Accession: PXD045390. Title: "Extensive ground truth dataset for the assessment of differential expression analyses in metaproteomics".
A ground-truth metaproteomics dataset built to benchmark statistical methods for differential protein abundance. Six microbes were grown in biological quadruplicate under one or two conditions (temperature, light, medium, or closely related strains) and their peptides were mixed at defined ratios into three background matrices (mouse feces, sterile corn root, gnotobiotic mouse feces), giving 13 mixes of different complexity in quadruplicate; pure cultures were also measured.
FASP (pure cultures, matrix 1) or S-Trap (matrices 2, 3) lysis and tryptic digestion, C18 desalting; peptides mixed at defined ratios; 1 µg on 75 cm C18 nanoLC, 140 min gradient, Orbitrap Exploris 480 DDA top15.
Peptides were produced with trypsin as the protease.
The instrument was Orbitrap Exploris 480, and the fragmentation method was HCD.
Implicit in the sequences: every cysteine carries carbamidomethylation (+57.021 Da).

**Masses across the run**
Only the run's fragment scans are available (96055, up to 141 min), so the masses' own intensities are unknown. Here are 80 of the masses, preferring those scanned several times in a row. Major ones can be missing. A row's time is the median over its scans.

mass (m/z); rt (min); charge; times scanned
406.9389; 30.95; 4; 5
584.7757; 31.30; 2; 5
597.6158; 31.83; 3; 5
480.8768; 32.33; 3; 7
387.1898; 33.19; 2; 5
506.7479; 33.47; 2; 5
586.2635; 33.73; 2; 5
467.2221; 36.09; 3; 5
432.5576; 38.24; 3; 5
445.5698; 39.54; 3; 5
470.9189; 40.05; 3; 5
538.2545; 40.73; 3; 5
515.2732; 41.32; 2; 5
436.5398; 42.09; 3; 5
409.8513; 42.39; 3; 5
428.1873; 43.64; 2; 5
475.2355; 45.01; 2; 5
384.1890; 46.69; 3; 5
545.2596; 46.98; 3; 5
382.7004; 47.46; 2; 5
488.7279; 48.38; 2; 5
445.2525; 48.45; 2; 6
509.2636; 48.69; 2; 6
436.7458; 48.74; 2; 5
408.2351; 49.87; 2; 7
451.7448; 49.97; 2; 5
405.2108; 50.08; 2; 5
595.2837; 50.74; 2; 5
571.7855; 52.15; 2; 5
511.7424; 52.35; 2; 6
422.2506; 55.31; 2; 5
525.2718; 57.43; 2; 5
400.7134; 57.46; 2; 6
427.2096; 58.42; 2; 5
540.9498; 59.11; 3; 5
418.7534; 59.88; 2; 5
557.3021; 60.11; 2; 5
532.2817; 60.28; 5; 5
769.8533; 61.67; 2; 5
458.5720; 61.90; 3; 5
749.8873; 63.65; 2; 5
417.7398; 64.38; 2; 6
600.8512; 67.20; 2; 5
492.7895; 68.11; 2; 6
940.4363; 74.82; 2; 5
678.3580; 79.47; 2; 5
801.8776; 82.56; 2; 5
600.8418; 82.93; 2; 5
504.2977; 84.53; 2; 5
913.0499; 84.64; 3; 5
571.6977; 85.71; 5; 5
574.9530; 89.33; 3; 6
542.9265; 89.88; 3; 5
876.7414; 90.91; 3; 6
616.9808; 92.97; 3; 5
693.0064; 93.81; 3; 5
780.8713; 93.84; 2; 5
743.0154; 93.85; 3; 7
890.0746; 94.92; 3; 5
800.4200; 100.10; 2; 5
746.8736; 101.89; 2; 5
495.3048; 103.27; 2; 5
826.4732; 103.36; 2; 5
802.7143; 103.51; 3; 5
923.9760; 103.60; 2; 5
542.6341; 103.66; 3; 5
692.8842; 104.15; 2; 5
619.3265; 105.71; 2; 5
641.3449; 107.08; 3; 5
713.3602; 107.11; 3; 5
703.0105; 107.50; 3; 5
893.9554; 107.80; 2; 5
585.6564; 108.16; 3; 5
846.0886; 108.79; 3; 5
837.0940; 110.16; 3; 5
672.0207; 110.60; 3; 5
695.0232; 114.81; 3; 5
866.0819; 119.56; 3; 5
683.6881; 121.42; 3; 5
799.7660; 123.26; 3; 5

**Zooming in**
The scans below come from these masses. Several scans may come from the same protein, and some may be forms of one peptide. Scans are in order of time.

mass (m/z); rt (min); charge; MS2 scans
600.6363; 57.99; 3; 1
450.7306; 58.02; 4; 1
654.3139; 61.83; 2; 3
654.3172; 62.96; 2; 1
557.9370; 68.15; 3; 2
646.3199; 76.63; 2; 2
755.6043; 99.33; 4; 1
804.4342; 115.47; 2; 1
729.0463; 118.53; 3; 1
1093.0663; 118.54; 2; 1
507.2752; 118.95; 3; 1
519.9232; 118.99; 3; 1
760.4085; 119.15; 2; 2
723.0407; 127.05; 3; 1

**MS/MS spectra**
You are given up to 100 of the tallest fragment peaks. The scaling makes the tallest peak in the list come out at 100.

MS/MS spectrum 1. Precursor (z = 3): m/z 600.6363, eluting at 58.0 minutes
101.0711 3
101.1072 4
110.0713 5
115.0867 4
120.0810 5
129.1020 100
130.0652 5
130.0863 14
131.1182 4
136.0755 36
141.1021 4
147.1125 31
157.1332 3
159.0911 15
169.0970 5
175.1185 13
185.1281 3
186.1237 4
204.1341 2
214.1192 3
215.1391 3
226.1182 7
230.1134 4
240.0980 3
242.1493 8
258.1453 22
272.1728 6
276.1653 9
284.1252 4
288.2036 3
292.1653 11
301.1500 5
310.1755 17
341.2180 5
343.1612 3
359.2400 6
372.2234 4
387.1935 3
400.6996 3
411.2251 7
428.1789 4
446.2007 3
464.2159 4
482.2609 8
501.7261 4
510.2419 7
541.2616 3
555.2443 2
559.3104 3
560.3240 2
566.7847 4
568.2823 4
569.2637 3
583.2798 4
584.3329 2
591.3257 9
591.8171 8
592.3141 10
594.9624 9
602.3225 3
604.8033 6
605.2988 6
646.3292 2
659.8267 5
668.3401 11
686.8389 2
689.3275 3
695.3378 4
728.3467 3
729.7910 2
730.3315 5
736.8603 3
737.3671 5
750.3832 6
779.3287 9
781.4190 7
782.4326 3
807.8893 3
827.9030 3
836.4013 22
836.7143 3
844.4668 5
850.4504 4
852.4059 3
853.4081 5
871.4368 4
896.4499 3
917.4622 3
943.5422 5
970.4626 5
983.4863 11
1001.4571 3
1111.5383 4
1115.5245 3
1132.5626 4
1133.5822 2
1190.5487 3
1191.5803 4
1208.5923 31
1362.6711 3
ID: KGDYKPQSDIWATYK (prob. 99%)
Identified fragments:
* 101.0711 = imm Q
* 101.1072 = a(1)+
* 129.1020 = y(1)-H2O+
* 130.0863 = y(1)-NH3+
* 136.0755 = imm Y
* 147.1125 = y(1)+
* 159.0911 = imm W
* 169.0970 = b(2)-NH3+
* 186.1237 = b(2)+
* 226.1182 = int(PQ)
* 284.1252 = b(3)-NH3+
* 292.1653 = y(2)-H2O+
* 301.1500 = b(3)+
* 310.1755 = y(2)+
* 400.6996 = b(7)-NH3++
* 411.2251 = y(3)+
* 428.1789 = int(PQSD)
* 446.2007 = b(4)-H2O+
* 464.2159 = b(4)+
* 482.2609 = y(4)+
* 501.7261 = b(9)-NH3++
* 510.2419 = b(9)++
* 541.2616 = int(PQSDI)
* 566.7847 = b(10)++
* 592.3141 = b(5)+
* 594.9624 = p-NH3+++
* 604.8033 = y(10)++
* 659.8267 = b(11)++
* 668.3401 = y(5)+
* 686.8389 = b(12)-NH3++
* 695.3378 = b(12)++
* 736.8603 = b(13)-H2O++
* 737.3671 = b(13)-H2O++ 13C
* 750.3832 = y(12)++
* 781.4190 = y(6)+
* 807.8893 = y(13)++
* 836.4013 = y(14)++
* 896.4499 = y(7)+
* 983.4863 = y(8)+
* 1001.4571 = b(9)-H2O+
* 1111.5383 = y(9)+
* 1115.5245 = b(10)-NH3+
* 1132.5626 = b(10)+
* 1191.5803 = y(10)-NH3+
* 1208.5923 = y(10)+

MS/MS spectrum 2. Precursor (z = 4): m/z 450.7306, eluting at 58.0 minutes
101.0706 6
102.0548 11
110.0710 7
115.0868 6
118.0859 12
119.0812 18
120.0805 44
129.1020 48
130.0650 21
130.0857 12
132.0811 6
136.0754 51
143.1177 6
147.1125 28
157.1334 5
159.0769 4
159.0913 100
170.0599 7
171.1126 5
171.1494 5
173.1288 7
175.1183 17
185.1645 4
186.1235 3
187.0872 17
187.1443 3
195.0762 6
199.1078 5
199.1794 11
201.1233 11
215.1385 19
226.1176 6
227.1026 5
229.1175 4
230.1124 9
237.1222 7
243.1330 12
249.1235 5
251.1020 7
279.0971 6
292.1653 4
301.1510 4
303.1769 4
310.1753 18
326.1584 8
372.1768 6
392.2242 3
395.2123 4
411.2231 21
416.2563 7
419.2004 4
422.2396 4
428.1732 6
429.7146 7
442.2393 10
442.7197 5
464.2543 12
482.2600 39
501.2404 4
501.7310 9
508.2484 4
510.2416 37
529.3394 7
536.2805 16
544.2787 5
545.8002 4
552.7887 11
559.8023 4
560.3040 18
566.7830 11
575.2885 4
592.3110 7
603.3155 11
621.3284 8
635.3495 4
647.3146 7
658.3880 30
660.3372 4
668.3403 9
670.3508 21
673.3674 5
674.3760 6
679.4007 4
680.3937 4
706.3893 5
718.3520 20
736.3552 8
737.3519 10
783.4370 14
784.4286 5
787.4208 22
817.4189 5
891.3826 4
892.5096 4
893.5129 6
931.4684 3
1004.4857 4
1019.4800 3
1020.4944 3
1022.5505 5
The same neutral mass as scan 1, in a different charge state and at about the same time. Recurring here: that scan's b(5)+, b(9)++, b(10)++, y(1)+, y(2)+, y(3)+, y(4)+ and y(5)+.
ID: KGDYKPQSDIWATYK (prob. 99%)
Identified fragments:
* 101.0706 = imm Q
* 129.1020 = y(1)-H2O+
* 130.0857 = y(1)-NH3+
* 136.0754 = imm Y
* 147.1125 = y(1)+
* 159.0913 = imm W
* 186.1235 = b(2)+
* 292.1653 = y(2)-H2O+
* 301.1510 = b(3)+
* 310.1753 = y(2)+
* 326.1584 = y(5)-NH3++
* 411.2231 = y(3)+
* 464.2543 = y(4)-H2O+
* 482.2600 = y(4)+
* 501.2404 = b(9)-H2O++
* 501.7310 = b(9)-NH3++
* 510.2416 = b(9)++
* 566.7830 = b(10)++
* 592.3110 = b(5)+
* 660.3372 = y(11)-NH3++
* 668.3403 = y(5)+
* 737.3519 = b(13)-NH3++
* 817.4189 = b(7)+
* 1019.4800 = b(9)+
Probable second peptide in the scan: FDRVEAVNFQK (3+), giving b(3)+ 419.2004, y(3)+ 422.2396, y(4)+ 536.2805, y(5)+ 635.3495, b(5)+ 647.3146, y(6)+ 706.3893, b(6)+ 718.3520

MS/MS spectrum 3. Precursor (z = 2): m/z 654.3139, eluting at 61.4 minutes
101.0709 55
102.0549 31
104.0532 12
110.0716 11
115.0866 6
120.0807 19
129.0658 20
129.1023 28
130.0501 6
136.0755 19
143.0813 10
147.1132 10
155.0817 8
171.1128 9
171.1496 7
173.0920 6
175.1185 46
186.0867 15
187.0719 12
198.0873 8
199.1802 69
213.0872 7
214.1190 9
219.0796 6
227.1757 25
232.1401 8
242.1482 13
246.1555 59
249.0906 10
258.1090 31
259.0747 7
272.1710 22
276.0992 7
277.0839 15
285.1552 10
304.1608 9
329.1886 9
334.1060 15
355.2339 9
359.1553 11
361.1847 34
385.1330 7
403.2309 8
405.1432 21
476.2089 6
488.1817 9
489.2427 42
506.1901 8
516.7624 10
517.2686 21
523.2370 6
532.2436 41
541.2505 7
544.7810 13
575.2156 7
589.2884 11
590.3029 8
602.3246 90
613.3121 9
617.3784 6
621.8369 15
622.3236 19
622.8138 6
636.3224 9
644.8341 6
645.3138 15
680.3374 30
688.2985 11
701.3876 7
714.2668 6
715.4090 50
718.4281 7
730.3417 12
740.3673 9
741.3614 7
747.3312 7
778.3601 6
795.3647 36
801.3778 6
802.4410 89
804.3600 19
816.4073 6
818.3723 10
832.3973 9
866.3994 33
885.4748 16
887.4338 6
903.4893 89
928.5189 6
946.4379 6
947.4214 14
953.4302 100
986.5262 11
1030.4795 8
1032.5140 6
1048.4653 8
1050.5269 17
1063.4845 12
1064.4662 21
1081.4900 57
ID: AGEM(+15.99)TSILQDAR (prob. 99%)
Identified fragments:
* 101.0709 = a(2)+
* 102.0549 = imm E
* 104.0532 = imm M
* 129.0658 = b(2)+
* 175.1185 = y(1)+
* 246.1555 = y(2)+
* 258.1090 = b(3)+
* 334.1060 = int(GEM(+15.99))
* 355.2339 = int(ILQ)
* 361.1847 = y(3)+
* 405.1432 = b(4)+
* 488.1817 = b(5)-H2O+
* 489.2427 = y(4)+
* 506.1901 = b(5)+
* 516.7624 = y(9)-H2O++
* 575.2156 = b(6)-H2O+
* 602.3246 = y(5)+
* 645.3138 = p-H2O++
* 688.2985 = b(7)-H2O+
* 715.4090 = y(6)+
* 801.3778 = b(8)-H2O+
* 802.4410 = y(7)+
* 885.4748 = y(8)-H2O+
* 903.4893 = y(8)+
* 986.5262 = y(9)-CH4SO+
* 1032.5140 = y(9)-H2O+
* 1050.5269 = y(9)+

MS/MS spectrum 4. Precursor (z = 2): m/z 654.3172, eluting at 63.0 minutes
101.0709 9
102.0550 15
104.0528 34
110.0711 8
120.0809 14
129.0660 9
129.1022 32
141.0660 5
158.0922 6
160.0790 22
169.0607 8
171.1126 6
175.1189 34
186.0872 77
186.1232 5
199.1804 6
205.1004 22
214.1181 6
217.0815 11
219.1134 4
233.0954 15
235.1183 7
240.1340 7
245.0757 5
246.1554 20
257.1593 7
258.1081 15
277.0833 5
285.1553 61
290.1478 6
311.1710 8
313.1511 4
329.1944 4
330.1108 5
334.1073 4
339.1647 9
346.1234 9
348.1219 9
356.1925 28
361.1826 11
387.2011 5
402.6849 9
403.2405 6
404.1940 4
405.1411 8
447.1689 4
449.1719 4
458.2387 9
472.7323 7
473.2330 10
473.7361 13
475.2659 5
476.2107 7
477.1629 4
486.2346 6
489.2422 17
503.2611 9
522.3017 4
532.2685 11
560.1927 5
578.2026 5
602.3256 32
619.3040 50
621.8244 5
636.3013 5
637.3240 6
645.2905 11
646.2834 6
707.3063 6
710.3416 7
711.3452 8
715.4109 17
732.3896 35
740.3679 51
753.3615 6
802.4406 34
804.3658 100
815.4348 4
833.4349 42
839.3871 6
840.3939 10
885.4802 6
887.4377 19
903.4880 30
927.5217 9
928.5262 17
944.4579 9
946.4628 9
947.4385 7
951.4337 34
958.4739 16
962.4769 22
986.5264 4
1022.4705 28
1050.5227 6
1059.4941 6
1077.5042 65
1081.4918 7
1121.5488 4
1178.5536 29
Same precursor as scan 3, but 2 min later. The peaks in common include scan 3's y(2)+, y(3)+, y(4)+, y(5)+, y(6)+, y(7)+, y(8)+ and y(9)+.
ID: AGEM(+15.99)TSILQDAR (prob. 99%)
Identified fragments:
* 101.0709 = a(2)+
* 102.0550 = imm E
* 104.0528 = imm M
* 129.0660 = b(2)+
* 158.0922 = y(1)-NH3+
* 175.1189 = y(1)+
* 246.1554 = y(2)+
* 258.1081 = b(3)+
* 361.1826 = y(3)+
* 405.1411 = b(4)+
* 489.2422 = y(4)+
* 602.3256 = y(5)+
* 715.4109 = y(6)+
* 802.4406 = y(7)+
* 885.4802 = y(8)-H2O+
* 903.4880 = y(8)+
* 986.5264 = y(9)-CH4SO+
* 1050.5227 = y(9)+
Probable second peptide in the scan: MTDETISEIDR (2+), giving b(2)+ 233.0954, y(2)+ 290.1478, b(3)+ 348.1219, b(4)+ 477.1629, y(4)+ 532.2685, y(5)+ 619.3040, y(6)+ 732.3896, y(7)+ 833.4349, y(8)+ 962.4769, y(9)+ 1077.5042, y(10)+ 1178.5536

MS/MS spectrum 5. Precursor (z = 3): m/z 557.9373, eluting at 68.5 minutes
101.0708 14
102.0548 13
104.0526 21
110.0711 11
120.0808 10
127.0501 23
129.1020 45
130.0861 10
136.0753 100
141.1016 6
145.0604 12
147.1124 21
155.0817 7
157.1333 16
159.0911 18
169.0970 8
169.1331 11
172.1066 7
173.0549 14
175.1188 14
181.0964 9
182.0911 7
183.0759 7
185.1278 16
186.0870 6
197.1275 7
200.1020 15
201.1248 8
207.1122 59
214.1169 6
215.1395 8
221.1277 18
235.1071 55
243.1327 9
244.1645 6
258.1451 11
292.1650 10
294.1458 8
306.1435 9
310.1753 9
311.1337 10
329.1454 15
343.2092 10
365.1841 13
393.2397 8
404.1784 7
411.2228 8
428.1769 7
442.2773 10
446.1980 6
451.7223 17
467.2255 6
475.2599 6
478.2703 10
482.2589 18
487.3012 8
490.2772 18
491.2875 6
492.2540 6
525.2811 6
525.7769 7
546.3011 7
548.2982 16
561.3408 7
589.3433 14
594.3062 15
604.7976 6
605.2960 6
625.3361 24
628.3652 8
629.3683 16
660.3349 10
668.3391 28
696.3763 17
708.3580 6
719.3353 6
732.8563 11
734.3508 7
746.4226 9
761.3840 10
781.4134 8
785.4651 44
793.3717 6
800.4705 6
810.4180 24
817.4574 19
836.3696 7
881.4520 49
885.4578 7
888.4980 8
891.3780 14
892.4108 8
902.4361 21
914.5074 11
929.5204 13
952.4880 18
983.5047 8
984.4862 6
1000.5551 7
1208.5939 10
Compared with scan 1, the neutral mass is about 128.10 Da lighter. Shared peaks include that scan's y(1)+, y(2)+, y(3)+, y(4)+, y(5)+, y(6)+, y(10)+ and y(10)++. Shifted by that mass, divided by the ion's charge: scan 1's b(3)+ to 173.0549 (b(2)+ here), b(9)++ to 446.1980 (b(8)++ here).
ID: GDYKPQSDIWATYK (prob. 99%)
Identified fragments:
* 101.0708 = imm Q
* 129.1020 = y(1)-H2O+
* 130.0861 = y(1)-NH3+
* 136.0753 = imm Y
* 145.0604 = a(2)+
* 147.1124 = y(1)+
* 159.0911 = imm W
* 173.0549 = b(2)+
* 292.1650 = y(2)-H2O+
* 310.1753 = y(2)+
* 411.2228 = y(3)+
* 428.1769 = int(PQSD)
* 446.1980 = b(8)++
* 482.2589 = y(4)+
* 604.7976 = y(10)++
* 605.2960 = y(10)++ 13C
* 660.3349 = y(11)-NH3++
* 668.3391 = y(5)+
* 781.4134 = y(6)+
* 891.3780 = b(8)+
* 1208.5939 = y(10)+
Probable second peptide in the scan: YAANAFLAM(+15.99)K (2+), giving b(2)+ 235.1071, y(2)+ 294.1458, b(3)+ 306.1435, y(3)+ 365.1841, y(4)+ 478.2703, y(5)+ 625.3361, y(6)+ 696.3763, y(7)+ 810.4180, y(8)+ 881.4520, y(9)+ 952.4880

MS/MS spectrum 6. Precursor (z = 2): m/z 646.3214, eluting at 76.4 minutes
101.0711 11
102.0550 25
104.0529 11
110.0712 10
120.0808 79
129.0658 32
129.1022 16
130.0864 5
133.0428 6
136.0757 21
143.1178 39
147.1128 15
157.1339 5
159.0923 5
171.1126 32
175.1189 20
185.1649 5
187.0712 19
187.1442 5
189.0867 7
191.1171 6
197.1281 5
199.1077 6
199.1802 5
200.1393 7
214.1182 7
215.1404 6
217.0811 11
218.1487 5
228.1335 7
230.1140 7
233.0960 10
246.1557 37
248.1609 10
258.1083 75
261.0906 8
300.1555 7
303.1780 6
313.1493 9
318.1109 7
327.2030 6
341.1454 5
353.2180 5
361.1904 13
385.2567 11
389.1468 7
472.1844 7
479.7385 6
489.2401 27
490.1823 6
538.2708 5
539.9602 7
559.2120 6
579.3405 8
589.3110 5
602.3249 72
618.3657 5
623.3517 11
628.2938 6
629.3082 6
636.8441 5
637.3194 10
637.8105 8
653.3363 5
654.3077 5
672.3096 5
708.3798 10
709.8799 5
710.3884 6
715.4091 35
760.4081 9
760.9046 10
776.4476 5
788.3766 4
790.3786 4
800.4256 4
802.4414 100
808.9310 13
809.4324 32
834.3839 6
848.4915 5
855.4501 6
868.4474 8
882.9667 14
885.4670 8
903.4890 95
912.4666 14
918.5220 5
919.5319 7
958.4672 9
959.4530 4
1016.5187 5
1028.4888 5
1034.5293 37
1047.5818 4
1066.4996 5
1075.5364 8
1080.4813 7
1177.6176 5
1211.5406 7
Relative to scan 3, the neutral mass is about 15.98 Da lighter. Recurring here: scan 3's b(3)+, y(1)+, y(2)+, y(4)+, y(5)+, y(6)+, y(7)+ and y(8)+. Moved by the same mass: that scan's y(9)+ to 1034.5293.
ID: AGEMTSILQDAR (prob. 99%)
Identified fragments:
* 101.0711 = a(2)+
* 102.0550 = imm E
* 104.0529 = imm M
* 129.0658 = b(2)+
* 175.1189 = y(1)+
* 187.0712 = int(GE)
* 189.0867 = int(TS)
* 230.1140 = a(3)+
* 233.0960 = int(MT)
* 246.1557 = y(2)+
* 258.1083 = b(3)+
* 261.0906 = int(EM)
* 318.1109 = int(GEM)
* 389.1468 = b(4)+
* 472.1844 = b(5)-H2O+
* 489.2401 = y(4)+
* 559.2120 = b(6)-H2O+
* 602.3249 = y(5)+
* 637.3194 = p-H2O++
* 637.8105 = p-NH3++
* 715.4091 = y(6)+
* 802.4414 = y(7)+
* 903.4890 = y(8)+
* 1016.5187 = y(9)-H2O+
* 1034.5293 = y(9)+

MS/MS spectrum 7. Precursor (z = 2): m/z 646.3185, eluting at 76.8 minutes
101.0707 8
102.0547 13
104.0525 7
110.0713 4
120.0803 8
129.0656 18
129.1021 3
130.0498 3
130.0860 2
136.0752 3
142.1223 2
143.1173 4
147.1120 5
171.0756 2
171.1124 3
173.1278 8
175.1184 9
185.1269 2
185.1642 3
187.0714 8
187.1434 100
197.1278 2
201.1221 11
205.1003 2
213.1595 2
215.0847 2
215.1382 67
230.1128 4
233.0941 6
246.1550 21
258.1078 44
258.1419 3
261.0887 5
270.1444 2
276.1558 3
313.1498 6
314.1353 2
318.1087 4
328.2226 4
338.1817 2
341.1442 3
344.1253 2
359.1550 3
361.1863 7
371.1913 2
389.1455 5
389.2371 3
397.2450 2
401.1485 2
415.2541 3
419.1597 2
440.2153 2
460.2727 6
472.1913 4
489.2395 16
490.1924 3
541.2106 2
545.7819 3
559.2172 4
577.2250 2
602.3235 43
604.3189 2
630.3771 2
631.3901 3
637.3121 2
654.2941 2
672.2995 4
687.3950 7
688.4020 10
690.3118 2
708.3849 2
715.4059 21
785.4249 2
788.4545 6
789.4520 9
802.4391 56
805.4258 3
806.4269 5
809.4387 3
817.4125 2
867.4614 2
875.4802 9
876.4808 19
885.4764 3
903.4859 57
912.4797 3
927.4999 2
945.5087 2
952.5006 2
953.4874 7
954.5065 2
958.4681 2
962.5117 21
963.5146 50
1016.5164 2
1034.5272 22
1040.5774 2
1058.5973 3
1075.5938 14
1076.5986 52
Same precursor as scan 6 and at about the same time. Shared peaks include scan 6's y(1)+, y(2)+, y(4)+, y(5)+, y(6)+, y(7)+, y(8)+ and y(9)+.
ID: AGEMTSILQDAR (prob. 99%)
Identified fragments:
* 101.0707 = a(2)+
* 102.0547 = imm E
* 104.0525 = imm M
* 129.0656 = b(2)+
* 175.1184 = y(1)+
* 230.1128 = a(3)+
* 246.1550 = y(2)+
* 258.1078 = b(3)+
* 318.1087 = int(GEM)
* 389.1455 = b(4)+
* 419.1597 = int(GEMT)
* 489.2395 = y(4)+
* 490.1924 = b(5)+
* 559.2172 = b(6)-H2O+
* 577.2250 = b(6)+
* 602.3235 = y(5)+
* 637.3121 = p-H2O++
* 672.2995 = b(7)-H2O+
* 690.3118 = b(7)+
* 715.4059 = y(6)+
* 802.4391 = y(7)+
* 885.4764 = y(8)-H2O+
* 903.4859 = y(8)+
* 1016.5164 = y(9)-H2O+
* 1034.5272 = y(9)+
Probable second peptide in the scan: TIISSTGGIALEK (2+), giving y(1)+ 147.1120, b(2)+ 215.1382, y(2)+ 276.1558, b(3)+ 328.2226, y(3)+ 389.2371, b(4)+ 415.2541, y(4)+ 460.2727, y(6)+ 630.3771, y(9)+ 875.4802, y(10)+ 962.5117, y(11)+ 1075.5938

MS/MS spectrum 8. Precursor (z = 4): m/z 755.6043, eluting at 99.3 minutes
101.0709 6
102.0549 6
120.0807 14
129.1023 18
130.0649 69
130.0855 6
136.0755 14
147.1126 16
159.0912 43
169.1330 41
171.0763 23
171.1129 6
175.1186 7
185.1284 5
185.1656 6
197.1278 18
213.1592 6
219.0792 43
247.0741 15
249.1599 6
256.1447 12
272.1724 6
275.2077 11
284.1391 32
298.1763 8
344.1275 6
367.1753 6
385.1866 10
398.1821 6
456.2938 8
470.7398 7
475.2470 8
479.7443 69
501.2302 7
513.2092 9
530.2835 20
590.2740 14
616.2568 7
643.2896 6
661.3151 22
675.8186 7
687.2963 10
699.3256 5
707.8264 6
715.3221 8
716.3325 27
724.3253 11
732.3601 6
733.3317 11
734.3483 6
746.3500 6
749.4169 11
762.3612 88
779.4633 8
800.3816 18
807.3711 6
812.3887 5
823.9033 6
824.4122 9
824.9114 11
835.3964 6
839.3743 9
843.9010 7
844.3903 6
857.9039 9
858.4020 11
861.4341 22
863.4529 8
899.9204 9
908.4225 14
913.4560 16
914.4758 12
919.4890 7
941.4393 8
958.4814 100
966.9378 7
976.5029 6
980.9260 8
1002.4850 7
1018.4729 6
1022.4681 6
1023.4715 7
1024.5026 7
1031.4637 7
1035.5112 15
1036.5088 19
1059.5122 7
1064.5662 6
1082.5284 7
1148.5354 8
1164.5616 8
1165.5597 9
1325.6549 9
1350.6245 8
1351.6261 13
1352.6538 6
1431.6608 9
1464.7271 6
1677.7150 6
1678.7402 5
ID: DMPWNDGKDKNYNVPWTPVTADNVDK (prob. 90%)
Identified fragments:
* 129.1023 = y(1)-H2O+
* 130.0855 = y(1)-NH3+
* 136.0755 = imm Y
* 147.1126 = y(1)+
* 159.0912 = imm W
* 169.1330 = int(VP-CO)
* 197.1278 = int(VP)
* 219.0792 = a(2)+
* 247.0741 = b(2)+
* 256.1447 = int(PW-CO)
* 284.1391 = int(PW)
* 298.1763 = int(TPV)
* 344.1275 = b(3)+
* 367.1753 = int(PWT-H2O)
* 385.1866 = int(PWT)
* 398.1821 = int(PWN)
* 470.7398 = y(9)-H2O++
* 475.2470 = y(4)+
* 479.7443 = y(9)++
* 513.2092 = int(PWND)
* 590.2740 = y(5)+
* 661.3151 = y(6)+
* 762.3612 = y(7)+
* 839.3743 = b(14)++
* 844.3903 = y(8)-NH3+
* 861.4341 = y(8)+
* 908.4225 = y(16)-NH3++
* 941.4393 = y(9)-NH3+
* 958.4814 = y(9)+
* 980.9260 = b(16)++
* 1022.4681 = b(17)-H2O++
* 1031.4637 = b(17)++
* 1059.5122 = y(10)+
* 1325.6549 = y(12)-NH3+
* 1677.7150 = b(14)+

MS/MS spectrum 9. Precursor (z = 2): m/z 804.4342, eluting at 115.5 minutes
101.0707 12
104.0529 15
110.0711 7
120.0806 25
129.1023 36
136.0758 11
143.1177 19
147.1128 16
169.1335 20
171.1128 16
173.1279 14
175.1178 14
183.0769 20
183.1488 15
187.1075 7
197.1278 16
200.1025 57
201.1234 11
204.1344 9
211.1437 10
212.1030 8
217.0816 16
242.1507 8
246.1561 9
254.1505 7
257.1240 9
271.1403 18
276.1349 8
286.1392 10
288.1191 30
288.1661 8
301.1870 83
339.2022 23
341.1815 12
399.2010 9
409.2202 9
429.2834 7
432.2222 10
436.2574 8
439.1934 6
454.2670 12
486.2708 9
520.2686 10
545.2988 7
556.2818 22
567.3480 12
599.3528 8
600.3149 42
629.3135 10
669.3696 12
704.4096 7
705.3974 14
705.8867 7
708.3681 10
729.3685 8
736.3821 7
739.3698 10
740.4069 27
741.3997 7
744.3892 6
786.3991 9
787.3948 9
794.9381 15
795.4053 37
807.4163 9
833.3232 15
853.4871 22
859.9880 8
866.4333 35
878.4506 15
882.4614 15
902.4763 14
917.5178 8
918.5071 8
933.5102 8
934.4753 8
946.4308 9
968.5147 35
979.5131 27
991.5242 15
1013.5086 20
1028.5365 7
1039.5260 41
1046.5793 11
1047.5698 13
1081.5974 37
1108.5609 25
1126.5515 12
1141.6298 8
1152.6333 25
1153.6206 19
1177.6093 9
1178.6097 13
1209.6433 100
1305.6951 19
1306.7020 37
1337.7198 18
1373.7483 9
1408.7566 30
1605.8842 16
ID: AQAQGALDLAIFYAR (prob. 99%)
Identified fragments:
* 101.0707 = imm Q
* 120.0806 = imm F
* 136.0758 = imm Y
* 175.1178 = y(1)+
* 183.0769 = b(2)-NH3+
* 200.1025 = b(2)+
* 242.1507 = int(GAL)
* 246.1561 = y(2)+
* 257.1240 = int(AQG)
* 271.1403 = b(3)+
* 399.2010 = b(4)+
* 409.2202 = y(3)+
* 439.1934 = b(5)-NH3+
* 556.2818 = y(4)+
* 669.3696 = y(5)+
* 740.4069 = y(6)+
* 853.4871 = y(7)+
* 968.5147 = y(8)+
* 1081.5974 = y(9)+
* 1152.6333 = y(10)+
* 1209.6433 = y(11)+
* 1337.7198 = y(12)+
* 1408.7566 = y(13)+
Probable second peptide in the scan: AVDVKPGNTMPLQFIPVGSIIHNVEMKPGK (4+), giving y(1)+ 147.1128, b(2)+ 171.1128, y(2)+ 204.1344, b(3)+ 286.1392, y(3)+ 301.1870, y(4)+ 429.2834, b(9)+ 882.4614, y(8)+ 902.4763, b(10)+ 1013.5086, y(9)+ 1039.5260

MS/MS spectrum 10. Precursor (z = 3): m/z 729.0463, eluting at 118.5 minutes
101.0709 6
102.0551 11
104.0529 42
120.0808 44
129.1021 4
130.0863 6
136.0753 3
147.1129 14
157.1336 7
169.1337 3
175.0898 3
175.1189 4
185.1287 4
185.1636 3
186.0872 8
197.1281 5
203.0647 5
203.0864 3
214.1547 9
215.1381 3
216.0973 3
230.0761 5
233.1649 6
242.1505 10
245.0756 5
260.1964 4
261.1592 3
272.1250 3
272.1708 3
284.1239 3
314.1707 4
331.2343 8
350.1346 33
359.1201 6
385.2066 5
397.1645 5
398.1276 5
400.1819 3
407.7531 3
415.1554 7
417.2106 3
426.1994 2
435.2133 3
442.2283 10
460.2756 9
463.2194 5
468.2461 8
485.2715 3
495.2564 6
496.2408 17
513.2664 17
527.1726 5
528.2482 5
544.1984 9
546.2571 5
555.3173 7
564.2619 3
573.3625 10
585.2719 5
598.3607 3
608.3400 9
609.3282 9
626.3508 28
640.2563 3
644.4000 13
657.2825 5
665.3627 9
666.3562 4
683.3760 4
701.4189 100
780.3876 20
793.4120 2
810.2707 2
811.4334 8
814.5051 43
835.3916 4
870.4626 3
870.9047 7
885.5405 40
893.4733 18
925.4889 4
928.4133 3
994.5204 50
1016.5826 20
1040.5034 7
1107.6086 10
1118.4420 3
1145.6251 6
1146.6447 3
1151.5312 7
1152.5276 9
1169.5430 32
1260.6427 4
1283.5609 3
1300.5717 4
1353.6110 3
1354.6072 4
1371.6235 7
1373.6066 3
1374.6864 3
ID: QIN(+0.98)GVIGQNDEMALGAIEAIK (prob. 98%)
Identified fragments:
* 101.0709 = a(1)+
* 102.0551 = imm E
* 104.0529 = imm M
* 129.1021 = y(1)-H2O+
* 130.0863 = y(1)-NH3+
* 147.1129 = y(1)+
* 157.1336 = int(AL-CO)
* 175.0898 = int(MA-CO)
* 185.1287 = int(AL)
* 186.0872 = int(GQ)
* 203.0864 = int(MA)
* 214.1547 = a(2)+
* 230.0761 = int(ND)
* 242.1505 = b(2)+
* 245.0756 = int(DE)
* 260.1964 = y(2)+
* 272.1250 = int(N(+0.98)GV)
* 314.1707 = int(AIE)
* 331.2343 = y(3)+
* 359.1201 = int(NDE)
* 385.2066 = int(IN(+0.98)GV)
* 407.7531 = y(8)++
* 415.1554 = int(GQND)
* 460.2756 = y(4)+
* 485.2715 = a(5)+
* 495.2564 = b(5)-H2O+
* 496.2408 = b(5)-NH3+
* 513.2664 = b(5)+
* 573.3625 = y(5)+
* 598.3607 = a(6)+
* 608.3400 = b(6)-H2O+
* 609.3282 = b(6)-NH3+
* 626.3508 = b(6)+
* 644.4000 = y(6)+
* 665.3627 = b(7)-H2O+
* 683.3760 = b(7)+
* 701.4189 = y(7)+
* 780.3876 = y(15)++
* 793.4120 = b(8)-H2O+
* 811.4334 = b(8)+
* 814.5051 = y(8)+
* 885.5405 = y(9)+
* 1016.5826 = y(10)+
* 1040.5034 = b(10)+
* 1145.6251 = y(11)+
* 1151.5312 = b(11)-H2O+
* 1152.5276 = b(11)-NH3+
* 1169.5430 = b(11)+
* 1260.6427 = y(12)+
* 1283.5609 = b(12)-NH3+
* 1300.5717 = b(12)+
* 1353.6110 = b(13)-H2O+
* 1354.6072 = b(13)-NH3+
* 1371.6235 = b(13)+
* 1374.6864 = y(13)+

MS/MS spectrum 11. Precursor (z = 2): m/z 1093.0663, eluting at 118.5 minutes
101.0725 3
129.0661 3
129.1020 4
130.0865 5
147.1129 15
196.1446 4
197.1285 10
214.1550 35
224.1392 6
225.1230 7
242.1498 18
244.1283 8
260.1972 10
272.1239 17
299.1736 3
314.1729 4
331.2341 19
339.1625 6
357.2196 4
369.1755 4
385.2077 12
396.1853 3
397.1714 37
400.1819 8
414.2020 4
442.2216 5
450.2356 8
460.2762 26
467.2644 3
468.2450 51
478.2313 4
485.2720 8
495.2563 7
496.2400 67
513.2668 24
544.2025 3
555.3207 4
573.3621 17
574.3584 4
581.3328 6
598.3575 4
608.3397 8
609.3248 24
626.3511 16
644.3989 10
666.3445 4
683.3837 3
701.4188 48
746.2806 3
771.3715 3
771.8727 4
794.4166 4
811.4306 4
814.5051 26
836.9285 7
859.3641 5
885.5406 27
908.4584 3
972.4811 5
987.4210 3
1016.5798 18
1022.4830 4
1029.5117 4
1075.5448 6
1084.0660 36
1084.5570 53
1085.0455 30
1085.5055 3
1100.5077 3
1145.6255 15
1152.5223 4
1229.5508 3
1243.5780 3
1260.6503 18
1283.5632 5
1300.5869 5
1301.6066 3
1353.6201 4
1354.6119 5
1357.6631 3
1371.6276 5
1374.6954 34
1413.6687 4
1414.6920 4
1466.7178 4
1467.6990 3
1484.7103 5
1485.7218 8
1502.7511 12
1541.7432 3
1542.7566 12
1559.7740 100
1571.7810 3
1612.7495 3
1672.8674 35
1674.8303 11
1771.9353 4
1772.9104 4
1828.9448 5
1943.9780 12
Same neutral mass as scan 10, in a different charge state and at about the same time. The peaks in common include scan 10's y(6)+, y(7)+, y(8)+, y(9)+, y(10)+, y(11)+, y(12)+ and y(13)+.
ID: QIN(+0.98)GVIGQNDEMALGAIEAIK (prob. 99%)
Identified fragments:
* 101.0725 = a(1)+
* 129.0661 = int(GA)
* 129.1020 = y(1)-H2O+
* 130.0865 = y(1)-NH3+
* 147.1129 = y(1)+
* 214.1550 = a(2)+
* 224.1392 = b(2)-H2O+
* 225.1230 = b(2)-NH3+
* 242.1498 = b(2)+
* 260.1972 = y(2)+
* 272.1239 = int(N(+0.98)GV)
* 299.1736 = int(IGQ)
* 314.1729 = int(AIE)
* 331.2341 = y(3)+
* 339.1625 = b(3)-H2O+
* 385.2077 = int(IN(+0.98)GV)
* 396.1853 = b(4)-H2O+
* 397.1714 = b(4)-NH3+
* 414.2020 = b(4)+
* 460.2762 = y(4)+
* 485.2720 = a(5)+
* 495.2563 = b(5)-H2O+
* 496.2400 = b(5)-NH3+
* 513.2668 = b(5)+
* 573.3621 = y(5)+
* 598.3575 = a(6)+
* 608.3397 = b(6)-H2O+
* 609.3248 = b(6)-NH3+
* 626.3511 = b(6)+
* 644.3989 = y(6)+
* 666.3445 = b(7)-NH3+
* 701.4188 = y(7)+
* 771.8727 = y(15)-NH3++
* 811.4306 = b(8)+
* 814.5051 = y(8)+
* 836.9285 = y(16)++
* 885.5406 = y(9)+
* 1016.5798 = y(10)+
* 1022.4830 = b(10)-H2O+
* 1084.0660 = p-H2O++
* 1084.5570 = p-NH3++
* 1145.6255 = y(11)+
* 1152.5223 = b(11)-NH3+
* 1260.6503 = y(12)+
* 1283.5632 = b(12)-NH3+
* 1300.5869 = b(12)+
* 1353.6201 = b(13)-H2O+
* 1354.6119 = b(13)-H2O+ 13C
* 1357.6631 = y(13)-NH3+
* 1371.6276 = b(13)+
* 1374.6954 = y(13)+
* 1484.7103 = b(14)+
* 1485.7218 = y(14)-NH3+
* 1502.7511 = y(14)+
* 1542.7566 = y(15)-NH3+
* 1559.7740 = y(15)+
* 1672.8674 = y(16)+
* 1771.9353 = y(17)+
* 1828.9448 = y(18)+
* 1943.9780 = y(19)+

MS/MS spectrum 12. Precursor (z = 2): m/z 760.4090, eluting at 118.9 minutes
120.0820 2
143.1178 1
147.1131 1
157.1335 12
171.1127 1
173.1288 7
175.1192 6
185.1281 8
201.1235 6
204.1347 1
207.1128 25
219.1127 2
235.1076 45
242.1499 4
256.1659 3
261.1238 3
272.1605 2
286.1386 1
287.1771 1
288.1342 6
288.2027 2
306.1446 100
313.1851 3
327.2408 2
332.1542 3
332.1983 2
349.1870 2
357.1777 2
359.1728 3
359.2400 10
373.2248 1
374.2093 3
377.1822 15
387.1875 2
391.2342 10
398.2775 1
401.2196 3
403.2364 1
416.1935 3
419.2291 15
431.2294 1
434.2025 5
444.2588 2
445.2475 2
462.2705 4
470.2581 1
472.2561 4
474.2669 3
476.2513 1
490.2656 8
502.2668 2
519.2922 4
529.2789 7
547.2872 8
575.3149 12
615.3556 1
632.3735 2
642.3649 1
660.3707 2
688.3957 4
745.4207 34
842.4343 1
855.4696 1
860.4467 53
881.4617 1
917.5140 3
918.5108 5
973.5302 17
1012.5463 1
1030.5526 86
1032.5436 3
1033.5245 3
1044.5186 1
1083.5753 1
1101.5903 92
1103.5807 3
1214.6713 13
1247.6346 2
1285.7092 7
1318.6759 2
ID: SFAIAGIDGITDALR (prob. 99%)
Identified fragments:
* 120.0820 = imm F
* 143.1178 = int(GI-CO)
* 157.1335 = int(AI-CO)
* 171.1127 = int(GI)
* 175.1192 = y(1)+
* 185.1281 = int(AI)
* 207.1128 = a(2)+
* 219.1127 = int(FA)
* 235.1076 = b(2)+
* 242.1499 = int(IAG)
* 256.1659 = int(AIA)
* 272.1605 = int(GIT)
* 286.1386 = int(GID)
* 288.1342 = b(3)-H2O+
* 288.2027 = y(2)+
* 306.1446 = b(3)+
* 313.1851 = int(AIAG)
* 332.1983 = int(FAI)
* 357.1777 = int(AGID)
* 359.2400 = y(3)+
* 387.1875 = int(DGIT)
* 391.2342 = a(4)+
* 401.2196 = b(4)-H2O+
* 403.2364 = int(FAIA)
* 419.2291 = b(4)+
* 462.2705 = a(5)+
* 472.2561 = b(5)-H2O+
* 474.2669 = y(4)+
* 490.2656 = b(5)+
* 519.2922 = a(6)+
* 529.2789 = b(6)-H2O+
* 547.2872 = b(6)+
* 575.3149 = y(5)+
* 632.3735 = a(7)+
* 642.3649 = b(7)-H2O+
* 660.3707 = b(7)+
* 688.3957 = y(6)+
* 745.4207 = y(7)+
* 842.4343 = y(8)-H2O+
* 860.4467 = y(8)+
* 973.5302 = y(9)+
* 1012.5463 = y(10)-H2O+
* 1030.5526 = y(10)+
* 1083.5753 = y(11)-H2O+
* 1101.5903 = y(11)+
* 1214.6713 = y(12)+
* 1285.7092 = y(13)+

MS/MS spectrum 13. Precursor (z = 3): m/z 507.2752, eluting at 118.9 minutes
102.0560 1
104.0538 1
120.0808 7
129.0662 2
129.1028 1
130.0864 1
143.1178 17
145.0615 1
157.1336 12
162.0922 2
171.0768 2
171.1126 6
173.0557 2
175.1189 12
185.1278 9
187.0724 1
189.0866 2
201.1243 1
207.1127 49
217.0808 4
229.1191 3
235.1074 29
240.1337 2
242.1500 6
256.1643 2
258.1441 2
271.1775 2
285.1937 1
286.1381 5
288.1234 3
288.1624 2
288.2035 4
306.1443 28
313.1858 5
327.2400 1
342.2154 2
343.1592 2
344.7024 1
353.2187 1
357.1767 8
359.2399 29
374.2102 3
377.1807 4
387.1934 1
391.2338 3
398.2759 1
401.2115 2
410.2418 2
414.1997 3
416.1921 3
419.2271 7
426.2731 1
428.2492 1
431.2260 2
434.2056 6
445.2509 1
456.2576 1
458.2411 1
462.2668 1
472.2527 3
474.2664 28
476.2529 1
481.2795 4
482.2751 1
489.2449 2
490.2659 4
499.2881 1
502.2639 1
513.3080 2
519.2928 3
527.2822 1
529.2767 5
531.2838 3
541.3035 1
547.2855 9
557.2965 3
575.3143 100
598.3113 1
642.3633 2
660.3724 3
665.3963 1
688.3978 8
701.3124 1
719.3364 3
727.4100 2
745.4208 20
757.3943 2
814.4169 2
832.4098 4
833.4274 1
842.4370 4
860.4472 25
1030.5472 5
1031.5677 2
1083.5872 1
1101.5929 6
The same neutral mass as scan 12, at another charge and at about the same time. The peaks in common include that scan's y(3)+, y(4)+, y(5)+, y(6)+, y(7)+, y(8)+, y(10)+ and y(11)+.
ID: SFAIAGIDGITDALR (prob. 99%)
Identified fragments:
* 120.0808 = imm F
* 129.0662 = int(AG)
* 143.1178 = int(GI-CO)
* 145.0615 = int(DG-CO)
* 157.1336 = int(AI-CO)
* 171.1126 = int(GI)
* 173.0557 = int(DG)
* 175.1189 = y(1)+
* 185.1278 = int(AI)
* 187.0724 = int(DA)
* 189.0866 = int(TD-CO)
* 201.1243 = int(ID-CO)
* 207.1127 = a(2)+
* 217.0808 = int(TD)
* 229.1191 = int(ID)
* 235.1074 = b(2)+
* 242.1500 = int(IAG)
* 256.1643 = int(AIA)
* 271.1775 = y(2)-NH3+
* 286.1381 = int(GID)
* 288.1624 = y(5)++
* 288.2035 = y(2)+
* 306.1443 = b(3)+
* 313.1858 = int(AIAG)
* 342.2154 = y(3)-NH3+
* 343.1592 = int(GIDG)
* 344.7024 = y(6)++
* 357.1767 = int(AGID)
* 359.2399 = y(3)+
* 391.2338 = a(4)+
* 419.2271 = b(4)+
* 456.2576 = y(4)-H2O+
* 472.2527 = b(5)-H2O+
* 474.2664 = y(4)+
* 490.2659 = b(5)+
* 519.2928 = a(6)+
* 529.2767 = b(6)-H2O+
* 547.2855 = b(6)+
* 575.3143 = y(5)+
* 642.3633 = b(7)-H2O+
* 660.3724 = b(7)+
* 688.3978 = y(6)+
* 727.4100 = y(7)-H2O+
* 745.4208 = y(7)+
* 757.3943 = b(8)-H2O+
* 842.4370 = y(8)-H2O+
* 860.4472 = y(8)+
* 1030.5472 = y(10)+
* 1083.5872 = y(11)-H2O+
* 1101.5929 = y(11)+

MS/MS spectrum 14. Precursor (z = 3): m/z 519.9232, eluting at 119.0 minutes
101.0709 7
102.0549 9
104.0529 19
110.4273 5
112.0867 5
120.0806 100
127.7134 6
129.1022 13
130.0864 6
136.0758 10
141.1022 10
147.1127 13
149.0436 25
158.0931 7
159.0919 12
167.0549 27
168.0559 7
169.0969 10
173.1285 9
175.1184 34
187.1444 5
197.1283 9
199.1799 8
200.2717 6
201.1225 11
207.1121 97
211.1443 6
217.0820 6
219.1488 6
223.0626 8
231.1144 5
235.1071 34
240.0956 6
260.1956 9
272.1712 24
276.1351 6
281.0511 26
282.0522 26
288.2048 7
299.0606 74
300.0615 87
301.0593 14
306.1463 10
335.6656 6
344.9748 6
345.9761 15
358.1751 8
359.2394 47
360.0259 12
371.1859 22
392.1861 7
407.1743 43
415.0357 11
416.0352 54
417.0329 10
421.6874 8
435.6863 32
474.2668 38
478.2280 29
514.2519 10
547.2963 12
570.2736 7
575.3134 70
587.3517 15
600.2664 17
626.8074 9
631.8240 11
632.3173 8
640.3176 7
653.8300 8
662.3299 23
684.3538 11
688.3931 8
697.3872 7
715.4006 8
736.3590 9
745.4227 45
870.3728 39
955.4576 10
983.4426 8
Compared with scan 13, the neutral mass is about 37.94 Da heavier. The peaks in common include scan 13's b(6)+, y(1)+, y(2)+, y(3)+, y(4)+, y(5)+, y(6)+ and y(7)+.
ID: SFAIAGIDGITDALR with a calcium ion in place of two protons (+37.947 Da) (unlocalised) (prob. 90%)
Identified fragments:
* 112.0867 = imm R-NH3
* 120.0806 = imm F
* 158.0931 = y(1)-NH3+
* 175.1184 = y(1)+
* 207.1121 = a(2)+
* 217.0820 = int(TD)
* 235.1071 = b(2)+
* 288.2048 = y(2)+
* 306.1463 = b(3)+
* 359.2394 = y(3)+
* 474.2668 = y(4)+
* 514.2519 = p-NH3+++
* 547.2963 = b(6)+
* 570.2736 = y(11)++
* 575.3134 = y(5)+
* 626.8074 = y(12)++
* 653.8300 = y(13)-NH3++
* 662.3299 = y(13)++
* 688.3931 = y(6)+
* 745.4227 = y(7)+
* 870.3728 = b(9)+
* 955.4576 = a(10)+
* 983.4426 = b(10)+

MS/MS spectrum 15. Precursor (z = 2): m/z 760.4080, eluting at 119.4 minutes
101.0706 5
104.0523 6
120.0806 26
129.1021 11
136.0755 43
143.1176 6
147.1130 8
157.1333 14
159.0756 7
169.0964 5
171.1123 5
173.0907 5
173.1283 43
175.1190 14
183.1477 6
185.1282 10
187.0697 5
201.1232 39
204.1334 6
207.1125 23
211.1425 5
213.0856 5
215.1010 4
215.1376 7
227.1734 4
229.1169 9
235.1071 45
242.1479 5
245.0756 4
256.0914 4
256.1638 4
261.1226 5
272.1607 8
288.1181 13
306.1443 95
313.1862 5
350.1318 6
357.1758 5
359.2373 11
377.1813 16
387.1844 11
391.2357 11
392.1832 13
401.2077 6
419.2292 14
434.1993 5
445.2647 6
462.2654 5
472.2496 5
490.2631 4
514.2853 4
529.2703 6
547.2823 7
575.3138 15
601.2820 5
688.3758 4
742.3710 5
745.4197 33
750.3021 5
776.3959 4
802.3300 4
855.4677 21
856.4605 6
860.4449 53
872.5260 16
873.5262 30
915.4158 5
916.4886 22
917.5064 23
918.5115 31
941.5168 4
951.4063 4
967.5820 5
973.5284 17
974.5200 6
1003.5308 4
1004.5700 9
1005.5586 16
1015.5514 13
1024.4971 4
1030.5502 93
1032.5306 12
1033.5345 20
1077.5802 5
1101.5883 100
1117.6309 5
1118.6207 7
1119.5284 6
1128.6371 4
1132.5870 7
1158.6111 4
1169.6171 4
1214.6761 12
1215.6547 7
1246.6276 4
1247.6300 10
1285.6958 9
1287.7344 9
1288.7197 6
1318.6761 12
Same precursor as scan 12 and at about the same time. Shared peaks include that scan's y(5)+, y(7)+, y(8)+, y(9)+, y(10)+, y(11)+, y(12)+ and y(13)+.
ID: SFAIAGIDGITDALR (prob. 99%)
Identified fragments:
* 120.0806 = imm F
* 143.1176 = int(GI-CO)
* 157.1333 = int(AI-CO)
* 159.0756 = int(DA-CO)
* 171.1123 = int(GI)
* 175.1190 = y(1)+
* 185.1282 = int(AI)
* 187.0697 = int(DA)
* 207.1125 = a(2)+
* 215.1376 = int(IT)
* 229.1169 = int(ID)
* 235.1071 = b(2)+
* 242.1479 = int(IAG)
* 256.1638 = int(AIA)
* 288.1181 = int(TDA)
* 306.1443 = b(3)+
* 313.1862 = int(AIAG)
* 357.1758 = int(AGID)
* 359.2373 = y(3)+
* 391.2357 = a(4)+
* 419.2292 = b(4)+
* 472.2496 = b(5)-H2O+
* 490.2631 = b(5)+
* 529.2703 = b(6)-H2O+
* 547.2823 = b(6)+
* 575.3138 = y(5)+
* 745.4197 = y(7)+
* 860.4449 = y(8)+
* 973.5284 = y(9)+
* 1030.5502 = y(10)+
* 1101.5883 = y(11)+
* 1214.6761 = y(12)+
* 1285.6958 = y(13)+
Probable second peptide in the scan: SLADVDPDIFGAIGK (2+), giving y(1)+ 147.1130, b(2)+ 201.1232, y(2)+ 204.1334, b(3)+ 272.1607, b(4)+ 387.1844, b(6)+ 601.2820, y(9)+ 917.5064, y(10)+ 1032.5306, y(12)+ 1246.6276

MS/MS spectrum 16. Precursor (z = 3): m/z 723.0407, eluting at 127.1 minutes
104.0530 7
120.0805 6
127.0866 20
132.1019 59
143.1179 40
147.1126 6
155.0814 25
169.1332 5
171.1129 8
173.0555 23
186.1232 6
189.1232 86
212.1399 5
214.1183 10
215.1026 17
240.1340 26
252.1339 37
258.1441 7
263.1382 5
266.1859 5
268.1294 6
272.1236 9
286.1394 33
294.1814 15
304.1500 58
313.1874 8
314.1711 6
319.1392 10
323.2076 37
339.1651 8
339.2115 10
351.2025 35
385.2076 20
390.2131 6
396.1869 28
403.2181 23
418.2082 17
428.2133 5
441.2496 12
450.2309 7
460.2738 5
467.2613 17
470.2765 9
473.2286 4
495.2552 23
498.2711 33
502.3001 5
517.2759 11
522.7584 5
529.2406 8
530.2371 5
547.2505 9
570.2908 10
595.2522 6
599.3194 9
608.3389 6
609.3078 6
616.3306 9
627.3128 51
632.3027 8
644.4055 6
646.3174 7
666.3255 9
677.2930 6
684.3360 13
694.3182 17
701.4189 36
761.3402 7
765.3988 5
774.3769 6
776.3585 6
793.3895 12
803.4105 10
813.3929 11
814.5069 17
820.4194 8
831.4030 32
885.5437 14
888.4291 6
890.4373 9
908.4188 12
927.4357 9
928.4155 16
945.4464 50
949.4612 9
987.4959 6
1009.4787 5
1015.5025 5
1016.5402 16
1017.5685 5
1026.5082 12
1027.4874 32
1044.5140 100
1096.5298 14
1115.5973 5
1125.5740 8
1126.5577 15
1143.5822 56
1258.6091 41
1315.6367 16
Relative to scan 10, this peptide measures about 18.02 Da lighter. The peaks in common include that scan's y(1)+, y(4)+, y(7)+, y(8)+ and y(9)+. Shifted by that mass: that scan's b(5)+ to 495.2552, b(6)+ to 608.3389.
ID: (-17.03)-QINGVIGQNDEMALGAIEAIK (prob. 90%)
Identified fragments:
* 104.0530 = imm M
* 147.1126 = y(1)+
* 339.1651 = b(3)+
* 396.1869 = b(4)+
* 460.2738 = y(4)+
* 467.2613 = a(5)+
* 495.2552 = b(5)+
* 608.3389 = b(6)+
* 701.4189 = y(7)+
* 814.5069 = y(8)+
* 885.5437 = y(9)+
* 890.4373 = b(9)-NH3+
Probable second peptide in the scan: GPPVFEGFNVVDGI (2+), giving y(1)+ 132.1019, b(2)+ 155.0814, y(2)+ 189.1232, b(3)+ 252.1339, y(3)+ 304.1500, b(4)+ 351.2025, y(4)+ 403.2181, b(5)+ 498.2711, y(6)+ 616.3306, b(6)+ 627.3128, b(7)+ 684.3360, y(8)+ 820.4194, b(8)+ 831.4030, b(9)+ 945.4464, y(9)+ 949.4612, b(10)+ 1044.5140, y(10)+ 1096.5298, b(11)+ 1143.5822, b(12)+ 1258.6091, b(13)+ 1315.6367

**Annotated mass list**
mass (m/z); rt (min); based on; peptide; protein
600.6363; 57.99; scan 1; KGDYKPQSDIWATYK; Solute-binding component of ABC transporter (Q1MIG8)
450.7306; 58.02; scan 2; KGDYKPQSDIWATYK; Solute-binding component of ABC transporter (Q1MIG8)
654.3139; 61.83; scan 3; AGEM(+15.99)TSILQDAR; Solute-binding component of ABC transporter (Q1MIG8)
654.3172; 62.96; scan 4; AGEM(+15.99)TSILQDAR; Solute-binding component of ABC transporter (Q1MIG8)
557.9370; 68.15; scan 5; GDYKPQSDIWATYK; Solute-binding component of ABC transporter (Q1MIG8)
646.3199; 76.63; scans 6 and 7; AGEMTSILQDAR; Solute-binding component of ABC transporter (Q1MIG8)
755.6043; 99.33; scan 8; DMPWNDGKDKNYNVPWTPVTADNVDK; Solute-binding component of ABC transporter (Q1MIG8)
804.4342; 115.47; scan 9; AQAQGALDLAIFYAR; Solute-binding component of ABC transporter (Q1MIG8)
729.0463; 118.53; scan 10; QIN(+0.98)GVIGQNDEMALGAIEAIK; Solute-binding component of ABC transporter (Q1MIG8)
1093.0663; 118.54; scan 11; QIN(+0.98)GVIGQNDEMALGAIEAIK; Solute-binding component of ABC transporter (Q1MIG8)
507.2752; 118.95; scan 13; SFAIAGIDGITDALR; Solute-binding component of ABC transporter (Q1MIG8)
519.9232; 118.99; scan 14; SFAIAGIDGITDALR plus a calcium ion in place of two protons (+37.947 Da), site not determined; Solute-binding component of ABC transporter (Q1MIG8)
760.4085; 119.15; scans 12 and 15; SFAIAGIDGITDALR; Solute-binding component of ABC transporter (Q1MIG8)
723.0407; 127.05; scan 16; (-17.03)-QINGVIGQNDEMALGAIEAIK; Solute-binding component of ABC transporter (Q1MIG8)

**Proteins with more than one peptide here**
- Scans 1, 2, 3, 4, 5, 6, 7, 8, 9, 10, 11, 12, 13, 14, 15 and 16: 7 peptides of Solute-binding component of ABC transporter (RL1747, Q1MIG8, Rhizobium johnstonii). These scans cover residues 209-229, 237-251 and 255-322 of its 328 residues.